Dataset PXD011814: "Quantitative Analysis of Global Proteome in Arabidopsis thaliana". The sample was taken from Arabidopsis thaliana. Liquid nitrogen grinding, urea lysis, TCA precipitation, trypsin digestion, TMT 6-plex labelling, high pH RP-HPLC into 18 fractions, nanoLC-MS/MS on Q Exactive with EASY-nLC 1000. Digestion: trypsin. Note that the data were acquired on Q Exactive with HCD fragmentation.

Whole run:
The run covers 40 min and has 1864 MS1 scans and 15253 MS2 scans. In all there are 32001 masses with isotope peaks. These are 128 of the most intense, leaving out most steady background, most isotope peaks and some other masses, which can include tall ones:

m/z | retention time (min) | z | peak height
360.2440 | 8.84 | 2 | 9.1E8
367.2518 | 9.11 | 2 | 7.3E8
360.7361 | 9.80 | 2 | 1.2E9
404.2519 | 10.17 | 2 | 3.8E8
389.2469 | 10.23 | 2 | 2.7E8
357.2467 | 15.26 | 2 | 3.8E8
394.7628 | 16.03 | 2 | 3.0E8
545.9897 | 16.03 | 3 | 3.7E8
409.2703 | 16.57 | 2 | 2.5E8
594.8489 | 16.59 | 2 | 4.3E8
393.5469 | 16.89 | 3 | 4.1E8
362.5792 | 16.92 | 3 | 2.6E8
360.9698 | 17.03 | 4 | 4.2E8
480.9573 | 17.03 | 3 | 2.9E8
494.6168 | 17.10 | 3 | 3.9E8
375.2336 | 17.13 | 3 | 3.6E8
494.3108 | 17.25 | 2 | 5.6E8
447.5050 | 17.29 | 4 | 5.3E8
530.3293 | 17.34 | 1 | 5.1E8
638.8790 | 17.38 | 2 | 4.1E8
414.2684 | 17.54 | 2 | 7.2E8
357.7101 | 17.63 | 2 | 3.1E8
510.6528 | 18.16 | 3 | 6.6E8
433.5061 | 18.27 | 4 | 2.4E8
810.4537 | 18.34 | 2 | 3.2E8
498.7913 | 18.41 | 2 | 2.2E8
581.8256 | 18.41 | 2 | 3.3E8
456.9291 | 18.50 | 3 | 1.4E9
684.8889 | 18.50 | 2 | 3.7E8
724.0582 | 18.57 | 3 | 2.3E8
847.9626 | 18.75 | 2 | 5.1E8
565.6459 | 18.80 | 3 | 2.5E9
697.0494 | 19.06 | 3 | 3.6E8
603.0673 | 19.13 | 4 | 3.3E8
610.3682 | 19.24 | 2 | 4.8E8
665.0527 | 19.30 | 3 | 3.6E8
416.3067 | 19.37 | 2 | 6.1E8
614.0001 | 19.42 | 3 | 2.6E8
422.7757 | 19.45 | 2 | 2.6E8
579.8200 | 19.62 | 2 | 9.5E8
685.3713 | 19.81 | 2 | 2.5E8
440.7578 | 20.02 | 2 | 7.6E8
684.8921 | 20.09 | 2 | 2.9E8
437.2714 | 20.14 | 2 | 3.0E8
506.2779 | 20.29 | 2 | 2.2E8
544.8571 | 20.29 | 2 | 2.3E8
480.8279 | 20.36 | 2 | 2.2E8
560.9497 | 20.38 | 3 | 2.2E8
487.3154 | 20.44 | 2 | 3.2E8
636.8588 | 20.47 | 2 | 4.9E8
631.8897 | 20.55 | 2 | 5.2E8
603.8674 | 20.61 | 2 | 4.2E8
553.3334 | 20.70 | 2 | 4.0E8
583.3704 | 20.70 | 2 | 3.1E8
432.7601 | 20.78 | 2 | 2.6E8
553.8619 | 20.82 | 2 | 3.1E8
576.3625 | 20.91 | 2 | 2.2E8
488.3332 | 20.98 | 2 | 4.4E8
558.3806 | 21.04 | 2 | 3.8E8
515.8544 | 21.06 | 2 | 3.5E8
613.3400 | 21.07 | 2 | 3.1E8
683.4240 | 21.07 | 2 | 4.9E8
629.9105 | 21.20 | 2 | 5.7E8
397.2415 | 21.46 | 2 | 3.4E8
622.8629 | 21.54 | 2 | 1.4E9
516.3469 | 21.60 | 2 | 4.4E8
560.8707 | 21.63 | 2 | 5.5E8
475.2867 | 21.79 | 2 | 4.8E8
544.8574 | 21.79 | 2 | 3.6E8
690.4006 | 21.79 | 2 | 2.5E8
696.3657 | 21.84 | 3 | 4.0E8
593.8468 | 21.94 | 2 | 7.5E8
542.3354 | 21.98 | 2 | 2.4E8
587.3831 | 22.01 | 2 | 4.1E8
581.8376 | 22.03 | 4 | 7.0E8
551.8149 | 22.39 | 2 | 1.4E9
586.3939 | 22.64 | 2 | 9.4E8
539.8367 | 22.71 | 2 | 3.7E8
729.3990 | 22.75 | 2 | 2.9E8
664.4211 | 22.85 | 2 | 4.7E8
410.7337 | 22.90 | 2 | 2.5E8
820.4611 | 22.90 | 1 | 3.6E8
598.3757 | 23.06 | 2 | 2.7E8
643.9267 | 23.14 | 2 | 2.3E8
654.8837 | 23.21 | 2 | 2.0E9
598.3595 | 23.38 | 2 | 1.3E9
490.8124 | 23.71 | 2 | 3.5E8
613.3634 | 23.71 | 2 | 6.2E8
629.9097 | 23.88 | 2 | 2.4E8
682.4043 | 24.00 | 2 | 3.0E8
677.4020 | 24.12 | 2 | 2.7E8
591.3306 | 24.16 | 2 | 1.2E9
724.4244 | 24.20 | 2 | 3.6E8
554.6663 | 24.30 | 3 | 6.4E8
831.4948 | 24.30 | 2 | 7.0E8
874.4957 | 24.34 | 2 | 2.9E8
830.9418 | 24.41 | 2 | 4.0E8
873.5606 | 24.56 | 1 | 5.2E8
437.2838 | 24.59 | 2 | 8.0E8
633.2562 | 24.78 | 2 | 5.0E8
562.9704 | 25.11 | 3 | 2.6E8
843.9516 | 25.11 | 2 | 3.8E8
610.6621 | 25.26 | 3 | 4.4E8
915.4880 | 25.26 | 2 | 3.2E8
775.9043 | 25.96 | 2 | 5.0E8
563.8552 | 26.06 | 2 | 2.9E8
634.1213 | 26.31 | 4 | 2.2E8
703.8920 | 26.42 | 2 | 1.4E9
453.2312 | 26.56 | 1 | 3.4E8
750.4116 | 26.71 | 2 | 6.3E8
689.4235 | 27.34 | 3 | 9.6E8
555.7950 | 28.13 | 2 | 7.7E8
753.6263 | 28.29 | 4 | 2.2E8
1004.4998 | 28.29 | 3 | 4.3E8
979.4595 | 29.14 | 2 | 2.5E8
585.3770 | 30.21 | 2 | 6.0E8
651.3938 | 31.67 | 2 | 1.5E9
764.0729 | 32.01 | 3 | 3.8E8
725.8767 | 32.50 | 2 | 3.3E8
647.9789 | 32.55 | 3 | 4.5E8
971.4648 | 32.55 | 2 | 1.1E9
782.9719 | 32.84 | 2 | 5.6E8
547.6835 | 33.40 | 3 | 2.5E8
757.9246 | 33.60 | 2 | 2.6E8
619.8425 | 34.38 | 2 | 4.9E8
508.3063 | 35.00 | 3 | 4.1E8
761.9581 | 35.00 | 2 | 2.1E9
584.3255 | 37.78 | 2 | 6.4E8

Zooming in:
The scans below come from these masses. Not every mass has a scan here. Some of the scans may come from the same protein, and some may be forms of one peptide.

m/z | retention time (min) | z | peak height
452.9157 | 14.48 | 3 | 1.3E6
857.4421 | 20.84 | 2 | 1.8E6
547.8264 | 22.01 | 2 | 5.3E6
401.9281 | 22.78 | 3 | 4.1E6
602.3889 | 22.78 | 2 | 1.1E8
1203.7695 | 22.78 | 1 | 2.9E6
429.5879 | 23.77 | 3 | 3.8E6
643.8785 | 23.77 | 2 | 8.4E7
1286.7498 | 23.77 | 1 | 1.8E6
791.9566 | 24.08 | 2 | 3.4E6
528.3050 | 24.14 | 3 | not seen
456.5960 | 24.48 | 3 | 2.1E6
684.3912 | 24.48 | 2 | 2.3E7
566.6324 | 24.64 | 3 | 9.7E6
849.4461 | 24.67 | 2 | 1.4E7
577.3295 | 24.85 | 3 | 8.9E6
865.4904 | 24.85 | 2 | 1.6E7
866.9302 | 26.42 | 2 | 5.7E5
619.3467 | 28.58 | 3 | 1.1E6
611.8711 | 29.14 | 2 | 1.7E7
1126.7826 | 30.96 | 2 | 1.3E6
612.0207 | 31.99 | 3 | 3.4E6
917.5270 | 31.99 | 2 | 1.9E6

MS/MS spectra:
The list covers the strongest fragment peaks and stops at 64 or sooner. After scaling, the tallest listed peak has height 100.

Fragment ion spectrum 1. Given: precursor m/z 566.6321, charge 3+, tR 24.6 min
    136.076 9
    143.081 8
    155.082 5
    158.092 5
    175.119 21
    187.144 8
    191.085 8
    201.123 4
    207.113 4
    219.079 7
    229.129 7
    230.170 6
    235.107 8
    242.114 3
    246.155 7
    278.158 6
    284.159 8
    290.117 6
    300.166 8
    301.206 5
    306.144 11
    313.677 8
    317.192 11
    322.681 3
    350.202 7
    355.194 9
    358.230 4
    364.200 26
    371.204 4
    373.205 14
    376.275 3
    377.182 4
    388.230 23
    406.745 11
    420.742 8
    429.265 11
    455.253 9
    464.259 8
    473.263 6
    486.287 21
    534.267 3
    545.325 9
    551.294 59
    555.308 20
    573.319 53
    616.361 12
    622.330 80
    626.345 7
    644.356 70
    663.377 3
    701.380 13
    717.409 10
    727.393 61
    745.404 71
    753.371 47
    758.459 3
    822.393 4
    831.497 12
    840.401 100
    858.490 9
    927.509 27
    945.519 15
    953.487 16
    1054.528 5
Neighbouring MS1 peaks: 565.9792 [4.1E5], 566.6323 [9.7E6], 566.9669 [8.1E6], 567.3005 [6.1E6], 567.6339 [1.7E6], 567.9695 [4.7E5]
Fragment matches: {"imm(Y)": 136.076, "internal-AA": 143.081, "y1-17": 158.092, "y1": 175.119, "internal-SM-28": 191.085, "internal-LS": 201.123, "internal-AY-28": 207.113, "internal-SM": 219.079, "y2-17": 229.129, "tag ion": 230.170, "internal-AY": 235.107, "y2": 246.155, "internal-SMA": 290.117, "y3-17": 300.166, "b1": 301.206, "internal-AYA": 306.144, "y3": 317.192, "b2": 358.230, "y4-17": 371.204, "internal-SATL": 373.205, "internal-AYAA": 377.182, "y4": 388.230, "b3": 429.265, "b4": 486.287, "y5-17": 534.267, "a5": 545.325, "y5": 551.294, "b5-18": 555.308, "b5": 573.319, "a6": 616.361, "y6": 622.330, "b6-18": 626.345, "b6": 644.356, "a7": 717.409, "b7-18": 727.393, "b7": 745.404, "y7": 753.371, "y8-18": 822.393, "y8": 840.401, "b8": 858.490, "b9-18": 927.509, "b9": 945.519, "y9": 953.487, "y10": 1054.528}
Best hit: (+229.16)-AGAGSATLSMAYAAAR
Estimated confidence: 0.99

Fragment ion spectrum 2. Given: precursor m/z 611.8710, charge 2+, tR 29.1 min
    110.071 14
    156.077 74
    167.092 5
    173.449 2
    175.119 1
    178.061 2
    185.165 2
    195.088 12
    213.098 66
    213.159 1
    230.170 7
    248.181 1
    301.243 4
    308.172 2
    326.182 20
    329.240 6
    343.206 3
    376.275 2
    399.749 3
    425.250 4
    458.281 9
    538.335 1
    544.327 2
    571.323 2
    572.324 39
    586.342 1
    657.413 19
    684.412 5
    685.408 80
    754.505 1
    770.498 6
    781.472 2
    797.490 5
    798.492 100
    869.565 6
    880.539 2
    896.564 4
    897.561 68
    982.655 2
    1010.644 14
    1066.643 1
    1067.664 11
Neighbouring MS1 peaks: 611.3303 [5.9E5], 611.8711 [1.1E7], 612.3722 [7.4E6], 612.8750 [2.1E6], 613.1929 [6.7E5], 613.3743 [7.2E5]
Fragment matches: {"imm(H)": 110.071, "y1": 156.077, "internal-LV-28": 185.165, "y2-18": 195.088, "y2": 213.098, "internal-LV": 213.159, "tag ion": 230.170, "a1": 301.243, "y3-18": 308.172, "y3": 326.182, "b1": 329.240, "y4": 425.250, "b2": 458.281, "y5": 538.335, "a3": 544.327, "b3": 572.324, "a4": 657.413, "b4": 685.408, "a5": 770.498, "b5-17": 781.472, "b5": 798.492, "a6": 869.565, "b6-17": 880.539, "b6": 897.561, "a7": 982.655, "b7": 1010.644, "b8": 1067.664}
Best hit: (+229.16)-VENILVIGH
Estimated confidence: 0.99

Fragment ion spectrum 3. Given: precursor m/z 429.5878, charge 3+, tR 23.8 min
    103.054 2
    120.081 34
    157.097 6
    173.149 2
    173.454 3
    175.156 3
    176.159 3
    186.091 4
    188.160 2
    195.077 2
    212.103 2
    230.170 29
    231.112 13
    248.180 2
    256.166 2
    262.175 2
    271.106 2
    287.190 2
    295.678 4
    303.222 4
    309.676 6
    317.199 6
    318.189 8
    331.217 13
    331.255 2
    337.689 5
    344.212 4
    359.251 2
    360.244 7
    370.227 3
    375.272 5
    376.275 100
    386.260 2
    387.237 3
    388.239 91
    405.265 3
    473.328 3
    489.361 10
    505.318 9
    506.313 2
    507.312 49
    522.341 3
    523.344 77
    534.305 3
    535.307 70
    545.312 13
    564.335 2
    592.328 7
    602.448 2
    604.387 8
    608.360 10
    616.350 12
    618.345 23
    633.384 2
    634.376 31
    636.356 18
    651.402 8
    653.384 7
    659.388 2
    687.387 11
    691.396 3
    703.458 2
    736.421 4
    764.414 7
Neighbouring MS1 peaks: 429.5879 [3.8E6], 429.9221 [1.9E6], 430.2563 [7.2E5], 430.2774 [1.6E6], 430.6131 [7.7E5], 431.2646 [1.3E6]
Fragment matches: {"imm(F)": 120.081, "tag ion": 230.170, "y2^2": 262.175, "a1": 303.222, "b1": 331.217, "y1-17": 359.251, "a2": 360.244, "b2-18": 370.227, "y1": 376.275, "b2": 388.239, "y2-17": 506.313, "a3": 507.312, "y2": 523.344, "b3": 535.307, "a4": 608.360, "b4-18": 618.345, "y3-17": 634.376, "b4": 636.356, "y3": 651.402, "a5": 736.421, "b5": 764.414}
Best hit: (+229.16)-TGFTQFK(+229.16)
Estimated confidence: 0.99

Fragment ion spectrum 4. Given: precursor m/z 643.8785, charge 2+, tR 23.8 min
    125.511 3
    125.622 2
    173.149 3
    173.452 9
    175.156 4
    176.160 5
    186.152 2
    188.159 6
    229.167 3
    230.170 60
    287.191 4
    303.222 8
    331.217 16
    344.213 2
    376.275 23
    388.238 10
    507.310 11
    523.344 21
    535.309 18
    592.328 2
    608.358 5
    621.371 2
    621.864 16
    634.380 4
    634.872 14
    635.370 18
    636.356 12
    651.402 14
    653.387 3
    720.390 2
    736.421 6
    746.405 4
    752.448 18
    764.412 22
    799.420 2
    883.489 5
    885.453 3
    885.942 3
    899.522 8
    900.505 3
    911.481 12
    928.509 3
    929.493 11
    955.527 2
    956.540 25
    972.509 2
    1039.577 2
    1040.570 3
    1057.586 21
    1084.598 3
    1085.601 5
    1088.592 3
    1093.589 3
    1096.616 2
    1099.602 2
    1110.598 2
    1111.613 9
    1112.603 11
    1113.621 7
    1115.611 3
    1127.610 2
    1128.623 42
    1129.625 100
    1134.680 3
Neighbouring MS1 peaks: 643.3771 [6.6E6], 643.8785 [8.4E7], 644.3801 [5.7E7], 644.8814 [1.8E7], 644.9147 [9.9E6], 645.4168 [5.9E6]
Same neutral mass as scan 3, in a different charge state and at about the same time. The peaks in common include scan 3's b1, b2, b3, b4, b5, y1, y2 and y3.
Fragment matches: {"tag ion": 230.170, "a1": 303.222, "b1": 331.217, "y1": 376.275, "b2": 388.238, "a3": 507.310, "y2": 523.344, "b3": 535.309, "a4": 608.358, "y3-17": 634.380, "prec-18^2": 634.872, "prec-17^2": 635.370, "b4": 636.356, "y3": 651.402, "a5": 736.421, "b5-18": 746.405, "y4": 752.448, "b5": 764.412, "a6": 883.489, "y5": 899.522, "b6": 911.481, "y6": 956.540}
Best hit: (+229.16)-TGFTQFK(+229.16)
Estimated confidence: 0.99

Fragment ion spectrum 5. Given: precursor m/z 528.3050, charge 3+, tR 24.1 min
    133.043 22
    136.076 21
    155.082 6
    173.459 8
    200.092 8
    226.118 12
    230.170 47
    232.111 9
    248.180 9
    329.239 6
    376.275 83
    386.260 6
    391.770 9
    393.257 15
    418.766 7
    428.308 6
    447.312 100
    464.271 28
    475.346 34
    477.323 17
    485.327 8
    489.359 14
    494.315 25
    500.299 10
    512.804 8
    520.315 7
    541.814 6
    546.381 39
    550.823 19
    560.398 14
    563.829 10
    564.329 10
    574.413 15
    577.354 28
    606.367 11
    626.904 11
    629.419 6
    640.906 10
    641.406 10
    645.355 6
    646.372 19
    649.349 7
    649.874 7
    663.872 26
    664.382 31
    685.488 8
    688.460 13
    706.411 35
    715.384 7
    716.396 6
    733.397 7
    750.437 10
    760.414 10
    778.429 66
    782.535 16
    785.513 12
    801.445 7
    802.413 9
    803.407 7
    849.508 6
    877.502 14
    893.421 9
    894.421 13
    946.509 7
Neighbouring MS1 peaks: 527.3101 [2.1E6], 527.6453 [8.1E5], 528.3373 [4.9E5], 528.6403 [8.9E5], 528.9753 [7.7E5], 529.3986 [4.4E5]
Fragment matches: {"imm(C(cam))": 133.043, "imm(Y)": 136.076, "tag ion": 230.170, "y1": 376.275, "y2": 447.312, "b2": 464.271, "y3": 546.381, "b3": 577.354, "b4-18": 646.372, "b4": 664.382, "y4": 706.411, "a5": 750.437, "b5-18": 760.414, "b5": 778.429, "a6": 849.508, "b6": 877.502}
Best hit: (+229.16)-AYLSNVC(+57.02)VAK(+229.16)
Estimated confidence: 0.99

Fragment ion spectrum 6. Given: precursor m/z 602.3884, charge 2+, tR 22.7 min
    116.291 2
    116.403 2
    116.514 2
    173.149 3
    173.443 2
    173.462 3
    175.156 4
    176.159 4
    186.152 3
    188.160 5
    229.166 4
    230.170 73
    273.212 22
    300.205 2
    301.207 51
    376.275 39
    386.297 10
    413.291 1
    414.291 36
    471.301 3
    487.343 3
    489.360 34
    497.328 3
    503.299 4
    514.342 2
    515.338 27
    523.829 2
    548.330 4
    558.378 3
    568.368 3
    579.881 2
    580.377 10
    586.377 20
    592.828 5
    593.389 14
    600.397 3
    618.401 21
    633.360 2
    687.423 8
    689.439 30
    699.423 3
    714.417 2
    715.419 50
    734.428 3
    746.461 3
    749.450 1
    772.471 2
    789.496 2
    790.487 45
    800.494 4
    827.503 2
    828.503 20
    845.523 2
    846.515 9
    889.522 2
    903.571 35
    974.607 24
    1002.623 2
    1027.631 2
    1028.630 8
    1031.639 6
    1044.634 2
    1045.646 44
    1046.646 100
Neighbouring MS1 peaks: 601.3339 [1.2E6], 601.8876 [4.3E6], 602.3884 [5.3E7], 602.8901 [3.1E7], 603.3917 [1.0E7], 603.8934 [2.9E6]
Fragment matches: {"tag ion": 230.170, "a1": 273.212, "b1": 301.207, "y1": 376.275, "a2": 386.297, "b2": 414.291, "a3": 487.343, "y2": 489.360, "b3-18": 497.328, "b3": 515.338, "a4": 558.378, "b4-18": 568.368, "b4": 586.377, "prec-18^2": 593.389, "y3-18": 600.397, "y3": 618.401, "a5": 687.423, "y4": 689.439, "b5": 715.419, "y5-18": 772.471, "y5": 790.487, "b6": 828.503, "y6": 903.571}
Best hit: (+229.16)-ALTAELK(+229.16)
Estimated confidence: 0.99

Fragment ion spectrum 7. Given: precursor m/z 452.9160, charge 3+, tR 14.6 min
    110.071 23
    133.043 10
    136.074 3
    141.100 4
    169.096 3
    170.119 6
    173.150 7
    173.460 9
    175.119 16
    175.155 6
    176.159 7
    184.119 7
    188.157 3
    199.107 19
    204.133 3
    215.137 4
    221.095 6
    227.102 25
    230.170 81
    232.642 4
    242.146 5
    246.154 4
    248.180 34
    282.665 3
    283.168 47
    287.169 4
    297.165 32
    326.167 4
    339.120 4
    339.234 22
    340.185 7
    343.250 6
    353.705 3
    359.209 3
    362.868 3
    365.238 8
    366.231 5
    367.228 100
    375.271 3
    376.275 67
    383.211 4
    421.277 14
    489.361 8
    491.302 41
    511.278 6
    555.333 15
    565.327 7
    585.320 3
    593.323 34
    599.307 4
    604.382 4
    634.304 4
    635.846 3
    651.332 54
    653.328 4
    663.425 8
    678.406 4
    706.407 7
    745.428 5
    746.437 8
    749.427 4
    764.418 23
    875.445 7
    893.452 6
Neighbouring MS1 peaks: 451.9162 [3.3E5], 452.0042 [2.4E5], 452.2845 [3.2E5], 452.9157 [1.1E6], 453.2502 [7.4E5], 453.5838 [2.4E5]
Fragment matches: {"imm(H)": 110.071, "imm(C(cam))": 133.043, "b1^2": 184.119, "internal-PE-28": 199.107, "internal-PE": 227.102, "tag ion": 230.170, "b2^2": 232.642, "y2^2": 246.154, "b3^2": 297.165, "y3^2": 326.167, "a1": 339.234, "internal-PEL": 340.185, "b4^2": 353.705, "b1": 367.228, "y1": 376.275, "y2": 491.302, "a3": 565.327, "b3": 593.323, "y3-17": 634.304, "y3": 651.332, "b4": 706.407, "y4": 764.418, "y5-18": 875.445, "y5": 893.452}
Best hit: (+229.16)-HPELC(+57.02)DK(+229.16)
Estimated confidence: 0.99

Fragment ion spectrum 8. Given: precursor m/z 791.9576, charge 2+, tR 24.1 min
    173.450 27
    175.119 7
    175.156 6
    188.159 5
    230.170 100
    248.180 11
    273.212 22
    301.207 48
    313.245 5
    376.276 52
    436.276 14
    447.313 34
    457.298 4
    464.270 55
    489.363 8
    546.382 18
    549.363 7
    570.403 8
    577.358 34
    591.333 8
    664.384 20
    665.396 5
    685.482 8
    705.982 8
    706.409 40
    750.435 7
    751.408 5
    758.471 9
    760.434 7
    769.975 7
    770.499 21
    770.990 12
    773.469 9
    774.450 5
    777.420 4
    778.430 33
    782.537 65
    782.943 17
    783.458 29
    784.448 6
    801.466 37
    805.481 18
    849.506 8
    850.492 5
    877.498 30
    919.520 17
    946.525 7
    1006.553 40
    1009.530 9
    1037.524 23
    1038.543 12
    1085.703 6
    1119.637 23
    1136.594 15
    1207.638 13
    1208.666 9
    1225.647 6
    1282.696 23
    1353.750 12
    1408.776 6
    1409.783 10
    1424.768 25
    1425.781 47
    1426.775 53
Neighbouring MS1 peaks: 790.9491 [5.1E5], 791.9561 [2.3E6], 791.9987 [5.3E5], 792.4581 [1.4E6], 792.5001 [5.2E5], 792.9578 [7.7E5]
Same neutral mass as scan 5, at another charge and at about the same time. The peaks in common include scan 5's b3, b4, b5, b6, y1, y2, y3 and y4.
Fragment matches: {"tag ion": 230.170, "a1": 273.212, "b1": 301.207, "y1": 376.276, "a2": 436.276, "y2": 447.313, "b2": 464.270, "y3": 546.382, "a3": 549.363, "b3": 577.358, "b4": 664.384, "y4": 706.409, "a5": 750.435, "b5": 778.430, "prec-18^2": 782.943, "y5": 805.481, "a6": 849.506, "b6": 877.498, "y6": 919.520, "y7": 1006.553, "a7": 1009.530, "b7": 1037.524, "y8": 1119.637, "b8": 1136.594, "b9": 1207.638, "y9": 1282.696}
Best hit: (+229.16)-AYLSNVC(+57.02)VAK(+229.16)
Estimated confidence: 0.99

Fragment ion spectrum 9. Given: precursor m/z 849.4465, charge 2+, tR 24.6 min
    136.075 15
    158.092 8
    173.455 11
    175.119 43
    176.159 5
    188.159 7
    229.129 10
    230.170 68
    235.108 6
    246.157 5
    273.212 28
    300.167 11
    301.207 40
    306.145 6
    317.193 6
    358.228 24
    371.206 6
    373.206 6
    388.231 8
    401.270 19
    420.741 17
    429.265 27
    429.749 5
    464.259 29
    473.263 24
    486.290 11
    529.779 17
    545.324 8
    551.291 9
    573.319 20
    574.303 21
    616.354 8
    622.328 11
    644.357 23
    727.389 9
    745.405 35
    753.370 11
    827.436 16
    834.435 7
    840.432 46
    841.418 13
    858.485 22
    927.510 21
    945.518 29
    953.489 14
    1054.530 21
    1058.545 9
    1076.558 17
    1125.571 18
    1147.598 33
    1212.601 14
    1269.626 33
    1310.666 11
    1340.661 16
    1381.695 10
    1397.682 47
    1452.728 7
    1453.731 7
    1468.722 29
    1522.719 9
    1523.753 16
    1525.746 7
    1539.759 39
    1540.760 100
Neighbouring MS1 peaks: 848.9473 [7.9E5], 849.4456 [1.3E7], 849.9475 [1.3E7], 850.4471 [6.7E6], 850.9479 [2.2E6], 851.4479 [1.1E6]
Same neutral mass as scan 1, in a different charge state and at about the same time. Recurring here: that scan's y2, y3, y4, y5, y6, y7, y9 and y10.
Fragment matches: {"imm(Y)": 136.075, "y1-17": 158.092, "y1": 175.119, "y2-17": 229.129, "tag ion": 230.170, "internal-AY": 235.108, "y2": 246.157, "a1": 273.212, "y3-17": 300.167, "b1": 301.207, "internal-AYA": 306.145, "y3": 317.193, "b2": 358.228, "y4-17": 371.206, "internal-SATL": 373.206, "y4": 388.231, "a3": 401.270, "b3": 429.265, "b4": 486.290, "a5": 545.324, "y5": 551.291, "b5": 573.319, "y6": 622.328, "b6": 644.357, "b7-18": 727.389, "b7": 745.405, "y7": 753.370, "prec-18^2": 840.432, "b8": 858.485, "b9-18": 927.510, "b9": 945.518, "y9": 953.489, "y10": 1054.530, "b10-18": 1058.545, "b10": 1076.558, "y11": 1125.571, "b11": 1147.598, "y12": 1212.601, "y13": 1269.626, "b12": 1310.666, "y14": 1340.661, "b13": 1381.695, "y15": 1397.682, "b14": 1452.728, "b14 13C": 1453.731}
Best hit: (+229.16)-AGAGSATLSMAYAAAR
Estimated confidence: 0.99

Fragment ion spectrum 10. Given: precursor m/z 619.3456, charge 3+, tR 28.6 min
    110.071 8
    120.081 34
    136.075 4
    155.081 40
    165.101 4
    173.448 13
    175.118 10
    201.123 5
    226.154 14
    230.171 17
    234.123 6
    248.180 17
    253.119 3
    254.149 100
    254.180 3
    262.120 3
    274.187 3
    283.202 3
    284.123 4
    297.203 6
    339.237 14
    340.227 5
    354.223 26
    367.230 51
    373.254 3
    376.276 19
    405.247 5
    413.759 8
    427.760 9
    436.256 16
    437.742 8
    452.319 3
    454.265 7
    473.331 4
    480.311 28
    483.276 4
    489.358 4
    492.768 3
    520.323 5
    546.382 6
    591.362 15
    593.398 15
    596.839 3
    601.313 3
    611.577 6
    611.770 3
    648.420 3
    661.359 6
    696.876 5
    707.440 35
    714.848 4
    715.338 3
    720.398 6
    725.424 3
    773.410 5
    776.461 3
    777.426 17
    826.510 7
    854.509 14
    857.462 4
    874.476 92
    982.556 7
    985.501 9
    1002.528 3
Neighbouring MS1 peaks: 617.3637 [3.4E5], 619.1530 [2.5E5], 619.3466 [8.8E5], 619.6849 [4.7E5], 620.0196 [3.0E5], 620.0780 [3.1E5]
Fragment matches: {"imm(H)": 110.071, "imm(F)": 120.081, "internal-PG": 155.081, "y1": 175.118, "tag ion": 230.171, "internal-NF-28": 234.123, "internal-NF": 262.120, "y2": 274.187, "internal-PGE": 284.123, "b3^2": 297.203, "a1": 339.237, "b4^2": 354.223, "b1": 367.230, "y3": 373.254, "b5^2": 427.760, "y8^2": 437.742, "a2": 452.319, "b2": 480.311, "b6-17^2": 483.276, "y9-18^2": 492.768, "y4": 520.323, "y5": 591.362, "b3": 593.398, "b4": 707.440, "y6": 720.398, "y7": 777.426, "a5": 826.510, "b5": 854.509, "y8-17": 857.462, "y8": 874.476, "b6": 982.556, "y9-17": 985.501, "y9": 1002.528}
Best hit: (+229.16)-HILNFQPGEAFVVR
Estimated confidence: 0.90

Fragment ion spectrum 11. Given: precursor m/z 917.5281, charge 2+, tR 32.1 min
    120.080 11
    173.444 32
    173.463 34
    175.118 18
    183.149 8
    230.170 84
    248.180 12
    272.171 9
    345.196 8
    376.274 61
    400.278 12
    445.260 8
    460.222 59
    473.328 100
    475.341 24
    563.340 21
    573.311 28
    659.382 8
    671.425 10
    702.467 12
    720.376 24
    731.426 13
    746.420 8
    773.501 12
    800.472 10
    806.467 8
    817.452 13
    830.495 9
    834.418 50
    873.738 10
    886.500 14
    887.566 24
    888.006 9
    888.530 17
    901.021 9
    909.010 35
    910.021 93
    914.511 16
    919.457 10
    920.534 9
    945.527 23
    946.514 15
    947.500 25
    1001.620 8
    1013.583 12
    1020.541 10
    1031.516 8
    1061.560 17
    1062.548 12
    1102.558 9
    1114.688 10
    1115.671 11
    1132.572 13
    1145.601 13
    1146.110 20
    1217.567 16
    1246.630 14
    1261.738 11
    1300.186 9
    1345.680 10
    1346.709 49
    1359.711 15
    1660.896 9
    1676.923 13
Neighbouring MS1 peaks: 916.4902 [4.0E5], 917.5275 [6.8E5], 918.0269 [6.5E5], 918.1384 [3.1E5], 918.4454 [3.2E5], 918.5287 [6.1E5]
Fragment matches: {"imm(F)": 120.080, "tag ion": 230.170, "b1": 345.196, "y1": 376.274, "b2": 460.222, "y2": 475.341, "b3": 573.311, "y4": 702.467, "b4": 720.376, "y5": 773.501, "b5": 834.418, "y6": 887.566, "prec-17^2": 909.010, "b6": 947.500, "b7": 1061.560, "y8": 1114.688, "b8": 1132.572, "b9": 1246.630, "y9": 1261.738, "b10": 1359.711}
Best hit: (+229.16)-DDLFNINANIVK(+229.16)
Estimated confidence: 0.99

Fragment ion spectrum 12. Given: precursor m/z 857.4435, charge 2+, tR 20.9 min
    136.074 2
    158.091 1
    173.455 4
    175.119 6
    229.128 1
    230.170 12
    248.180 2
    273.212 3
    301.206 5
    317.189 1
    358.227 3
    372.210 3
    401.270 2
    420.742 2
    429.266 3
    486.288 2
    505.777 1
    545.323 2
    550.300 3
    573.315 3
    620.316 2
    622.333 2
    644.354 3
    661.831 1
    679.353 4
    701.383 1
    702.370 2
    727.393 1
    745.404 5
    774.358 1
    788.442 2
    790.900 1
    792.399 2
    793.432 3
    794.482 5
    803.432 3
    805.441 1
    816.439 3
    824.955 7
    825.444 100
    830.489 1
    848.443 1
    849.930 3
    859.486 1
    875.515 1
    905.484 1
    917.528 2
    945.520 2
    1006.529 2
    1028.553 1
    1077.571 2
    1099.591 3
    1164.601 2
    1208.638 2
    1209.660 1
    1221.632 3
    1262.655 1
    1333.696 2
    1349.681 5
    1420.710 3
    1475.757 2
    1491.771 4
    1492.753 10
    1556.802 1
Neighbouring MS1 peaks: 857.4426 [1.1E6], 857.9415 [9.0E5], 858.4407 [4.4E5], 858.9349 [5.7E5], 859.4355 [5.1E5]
Compared with scan 9, the neutral mass is about 15.99 Da heavier. Shared peaks include that scan's b4, b5, b6, b7, b9, y1, y3 and y6.
Fragment matches: {"imm(Y)": 136.074, "y1-17": 158.091, "y1": 175.119, "y2-17": 229.128, "tag ion": 230.170, "a1": 273.212, "b1": 301.206, "y3": 317.189, "b2": 358.227, "a3": 401.270, "b3": 429.266, "b4": 486.288, "a5": 545.323, "b5": 573.315, "y6": 622.333, "b6": 644.354, "b7-18": 727.393, "b7": 745.404, "y8-64": 792.399, "prec-64^2": 825.444, "prec-18^2": 848.443, "y9-64": 905.484, "a9": 917.528, "b9": 945.520, "y10-64": 1006.529, "b10-64": 1028.553, "y11-64": 1077.571, "b11-64": 1099.591, "y12-64": 1164.601, "b12-64": 1262.655, "b13-64": 1333.696, "y15-64": 1349.681, "b15-64": 1475.757}
Best hit: (+229.16)-AGAGSATLSM(+15.99)AYAAAR
Estimated confidence: 0.99

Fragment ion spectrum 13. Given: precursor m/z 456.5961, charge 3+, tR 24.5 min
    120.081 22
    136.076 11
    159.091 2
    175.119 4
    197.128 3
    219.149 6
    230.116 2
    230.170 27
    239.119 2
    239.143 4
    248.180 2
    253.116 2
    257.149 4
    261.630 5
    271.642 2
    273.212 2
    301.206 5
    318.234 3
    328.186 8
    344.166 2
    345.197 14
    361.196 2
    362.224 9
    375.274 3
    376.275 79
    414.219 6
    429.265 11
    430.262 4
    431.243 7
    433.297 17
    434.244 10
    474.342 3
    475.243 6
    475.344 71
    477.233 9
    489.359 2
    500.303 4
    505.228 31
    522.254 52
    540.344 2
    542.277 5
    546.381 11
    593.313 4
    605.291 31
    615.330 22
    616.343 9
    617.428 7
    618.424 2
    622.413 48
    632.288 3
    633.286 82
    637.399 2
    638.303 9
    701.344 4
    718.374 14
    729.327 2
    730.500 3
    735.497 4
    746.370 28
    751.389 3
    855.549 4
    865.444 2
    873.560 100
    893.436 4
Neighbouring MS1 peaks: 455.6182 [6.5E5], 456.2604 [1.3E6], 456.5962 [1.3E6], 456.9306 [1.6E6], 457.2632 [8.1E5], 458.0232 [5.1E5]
Fragment matches: {"imm(F)": 120.081, "tag ion": 230.170, "b1": 345.197, "y1": 376.275, "y2": 475.344, "a2": 477.233, "b2": 505.228, "a3": 605.291, "y3": 622.413, "b3": 633.286, "a4": 718.374, "y4": 735.497, "b4": 746.370, "a5": 865.444, "b5": 893.436}
Best hit: (+229.16)-DC(+57.02)QLFVK(+229.16)
Estimated confidence: 0.99

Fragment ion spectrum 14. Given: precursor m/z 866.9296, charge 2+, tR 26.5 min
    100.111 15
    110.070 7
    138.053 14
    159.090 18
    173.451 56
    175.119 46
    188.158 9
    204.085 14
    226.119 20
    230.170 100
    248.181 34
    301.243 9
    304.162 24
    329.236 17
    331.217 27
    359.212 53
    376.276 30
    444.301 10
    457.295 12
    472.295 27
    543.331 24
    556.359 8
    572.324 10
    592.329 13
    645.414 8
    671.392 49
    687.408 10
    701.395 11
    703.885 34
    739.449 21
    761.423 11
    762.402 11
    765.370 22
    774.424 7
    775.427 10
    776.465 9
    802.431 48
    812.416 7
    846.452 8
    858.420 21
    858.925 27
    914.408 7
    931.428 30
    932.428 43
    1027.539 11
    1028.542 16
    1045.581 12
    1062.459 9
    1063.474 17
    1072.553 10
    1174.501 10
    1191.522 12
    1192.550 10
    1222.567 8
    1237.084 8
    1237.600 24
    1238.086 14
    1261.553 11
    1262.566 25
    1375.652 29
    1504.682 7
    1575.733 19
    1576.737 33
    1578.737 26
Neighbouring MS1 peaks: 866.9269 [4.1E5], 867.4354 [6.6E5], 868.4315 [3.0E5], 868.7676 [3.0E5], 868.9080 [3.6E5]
Fragment matches: {"imm(W)": 159.090, "y1": 175.119, "tag ion": 230.170, "y2": 304.162, "a1": 331.217, "b1": 359.212, "a2": 444.301, "b2": 472.295, "b3": 543.331, "b4": 671.392, "b5": 802.431, "prec-17^2": 858.420, "prec-17^2 13C": 858.925, "y7-17": 914.408, "y7": 931.428, "b7": 1027.539, "y8": 1062.459, "y10": 1261.553}
Best hit: (+229.16)-ELAQMPQWSEER
Estimated confidence: 0.99

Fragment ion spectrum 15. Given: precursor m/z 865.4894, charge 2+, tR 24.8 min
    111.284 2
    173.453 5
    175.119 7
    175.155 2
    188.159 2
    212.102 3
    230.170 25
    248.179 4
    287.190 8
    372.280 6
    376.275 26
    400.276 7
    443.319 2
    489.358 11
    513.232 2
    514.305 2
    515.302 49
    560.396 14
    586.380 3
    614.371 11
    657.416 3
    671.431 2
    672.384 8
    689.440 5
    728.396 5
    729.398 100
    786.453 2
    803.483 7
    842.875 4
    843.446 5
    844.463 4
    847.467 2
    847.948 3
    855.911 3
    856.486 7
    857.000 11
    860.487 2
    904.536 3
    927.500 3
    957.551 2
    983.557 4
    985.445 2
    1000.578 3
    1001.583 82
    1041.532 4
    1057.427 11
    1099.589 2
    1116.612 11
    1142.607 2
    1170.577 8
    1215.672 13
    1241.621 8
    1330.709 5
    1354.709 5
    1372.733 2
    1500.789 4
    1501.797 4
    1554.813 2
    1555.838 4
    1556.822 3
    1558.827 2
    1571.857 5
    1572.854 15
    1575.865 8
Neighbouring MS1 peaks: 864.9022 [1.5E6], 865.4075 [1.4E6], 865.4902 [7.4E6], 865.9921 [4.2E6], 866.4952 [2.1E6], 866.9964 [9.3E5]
Fragment matches: {"tag ion": 230.170, "b1": 287.190, "a2": 372.280, "y1": 376.275, "b2": 400.276, "y2": 489.358, "internal-PTNEA": 513.232, "b3": 515.302, "y3": 560.396, "a4": 586.380, "b4": 614.371, "y4-18": 671.431, "y4": 689.440, "b5": 729.398, "y5-17": 786.453, "y5": 803.483, "prec-18^2": 856.486, "y6": 904.536, "b7": 927.500, "y7": 1001.583, "b8": 1041.532, "y8-17": 1099.589, "y8": 1116.612, "b9": 1170.577, "y9": 1215.672, "b10": 1241.621, "y10": 1330.709, "b11": 1354.709}
Best hit: (+229.16)-GLDVDPTNEALK(+229.16)
Estimated confidence: 0.99

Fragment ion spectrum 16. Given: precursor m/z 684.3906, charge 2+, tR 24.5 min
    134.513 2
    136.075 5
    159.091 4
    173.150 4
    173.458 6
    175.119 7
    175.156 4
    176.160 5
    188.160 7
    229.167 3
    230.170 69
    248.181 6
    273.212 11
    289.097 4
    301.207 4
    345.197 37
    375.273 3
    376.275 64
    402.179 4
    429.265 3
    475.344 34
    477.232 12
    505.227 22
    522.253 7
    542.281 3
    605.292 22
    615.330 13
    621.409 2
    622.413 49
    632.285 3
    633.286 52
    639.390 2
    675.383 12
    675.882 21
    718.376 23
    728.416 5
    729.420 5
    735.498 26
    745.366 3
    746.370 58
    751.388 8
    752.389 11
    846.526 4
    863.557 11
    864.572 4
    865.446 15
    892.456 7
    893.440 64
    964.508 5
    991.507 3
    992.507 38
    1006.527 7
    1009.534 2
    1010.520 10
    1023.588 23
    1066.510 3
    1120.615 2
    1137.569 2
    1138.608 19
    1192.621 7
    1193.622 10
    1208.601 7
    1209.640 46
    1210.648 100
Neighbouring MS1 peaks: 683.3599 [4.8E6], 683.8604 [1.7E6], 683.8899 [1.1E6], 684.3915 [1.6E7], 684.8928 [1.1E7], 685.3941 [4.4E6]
Same neutral mass as scan 13, in a different charge state and at about the same time. Recurring here: that scan's b2, b3, b4, b5, y1, y2, y3 and y4.
Fragment matches: {"tag ion": 230.170, "internal-C(+57.02)Q": 289.097, "b1": 345.197, "y1": 376.275, "internal-C(+57.02)QL": 402.179, "y2": 475.344, "a2": 477.232, "b2": 505.227, "a3": 605.292, "y3": 622.413, "b3": 633.286, "prec-18^2": 675.383, "prec-17^2": 675.882, "a4": 718.376, "y4": 735.498, "b4": 746.370, "y5-17": 846.526, "y5": 863.557, "a5": 865.446, "b5": 893.440, "a6": 964.508, "b6": 992.507, "y6": 1023.588}
Best hit: (+229.16)-DC(+57.02)QLFVK(+229.16)
Estimated confidence: 0.99

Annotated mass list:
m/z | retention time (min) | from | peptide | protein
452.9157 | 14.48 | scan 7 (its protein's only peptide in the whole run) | (+229.16)-HPELC(+57.02)DK(+229.16) | SERGT1 (rests on one peptide)
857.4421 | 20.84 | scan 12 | (+229.16)-AGAGSATLSM(+15.99)AYAAAR | At3g47520
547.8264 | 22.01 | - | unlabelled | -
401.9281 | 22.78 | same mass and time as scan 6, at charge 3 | (+229.16)-ALTAELK(+229.16) | BCA4
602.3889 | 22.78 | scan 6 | (+229.16)-ALTAELK(+229.16) | BCA4
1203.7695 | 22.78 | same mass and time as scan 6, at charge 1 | (+229.16)-ALTAELK(+229.16) | BCA4
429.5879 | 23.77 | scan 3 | (+229.16)-TGFTQFK(+229.16) | BCA4
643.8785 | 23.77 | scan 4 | (+229.16)-TGFTQFK(+229.16) | BCA4
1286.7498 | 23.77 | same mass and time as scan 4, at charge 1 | (+229.16)-TGFTQFK(+229.16) | BCA4
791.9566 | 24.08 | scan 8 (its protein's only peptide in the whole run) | (+229.16)-AYLSNVC(+57.02)VAK(+229.16) | GNAT7 (rests on one peptide)
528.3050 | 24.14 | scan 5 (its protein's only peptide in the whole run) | (+229.16)-AYLSNVC(+57.02)VAK(+229.16) | GNAT7 (rests on one peptide)
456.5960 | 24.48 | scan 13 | (+229.16)-DC(+57.02)QLFVK(+229.16) | HISN1A (or a close relative)
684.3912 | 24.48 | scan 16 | (+229.16)-DC(+57.02)QLFVK(+229.16) | HISN1A (or a close relative)
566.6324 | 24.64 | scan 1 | (+229.16)-AGAGSATLSMAYAAAR | At3g47520
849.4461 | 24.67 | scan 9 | (+229.16)-AGAGSATLSMAYAAAR | At3g47520
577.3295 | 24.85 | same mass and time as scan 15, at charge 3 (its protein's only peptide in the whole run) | (+229.16)-GLDVDPTNEALK(+229.16) | HOP1 (rests on one peptide)
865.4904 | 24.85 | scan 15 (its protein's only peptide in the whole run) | (+229.16)-GLDVDPTNEALK(+229.16) | HOP1 (rests on one peptide)
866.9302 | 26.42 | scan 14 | (+229.16)-ELAQMPQWSEER | HISN1A
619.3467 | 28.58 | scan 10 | (+229.16)-HILNFQPGEAFVVR | BCA4
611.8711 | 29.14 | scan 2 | (+229.16)-VENILVIGH | BCA4 (or a close relative)
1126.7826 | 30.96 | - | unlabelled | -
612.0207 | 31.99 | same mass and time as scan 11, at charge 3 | (+229.16)-DDLFNINANIVK(+229.16) | At3g47520
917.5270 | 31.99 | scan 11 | (+229.16)-DDLFNINANIVK(+229.16) | At3g47520

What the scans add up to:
- Scans 1, 9, 11 and 12: 2 peptides of Malate dehydrogenase, chloroplastic (At3g47520, Q9SN86). These scans cover residues 169-180 and 300-315 of its 403 residues.
- Scans 2, 3, 4, 6 and 10: 4 peptides of Beta carbonic anhydrase 4 (BCA4, Q94CE4). These scans cover residues 55-61, 76-82, 118-131 and 161-169 of its 280 residues. 1 of the peptides could also come from a close relative.
- Scans 13, 14 and 16: 2 peptides of ATP phosphoribosyltransferase 1, chloroplastic (HISN1A, Q9S762). These scans cover residues 98-104 and 192-203 of its 411 residues. 1 of the peptides could also come from a close relative.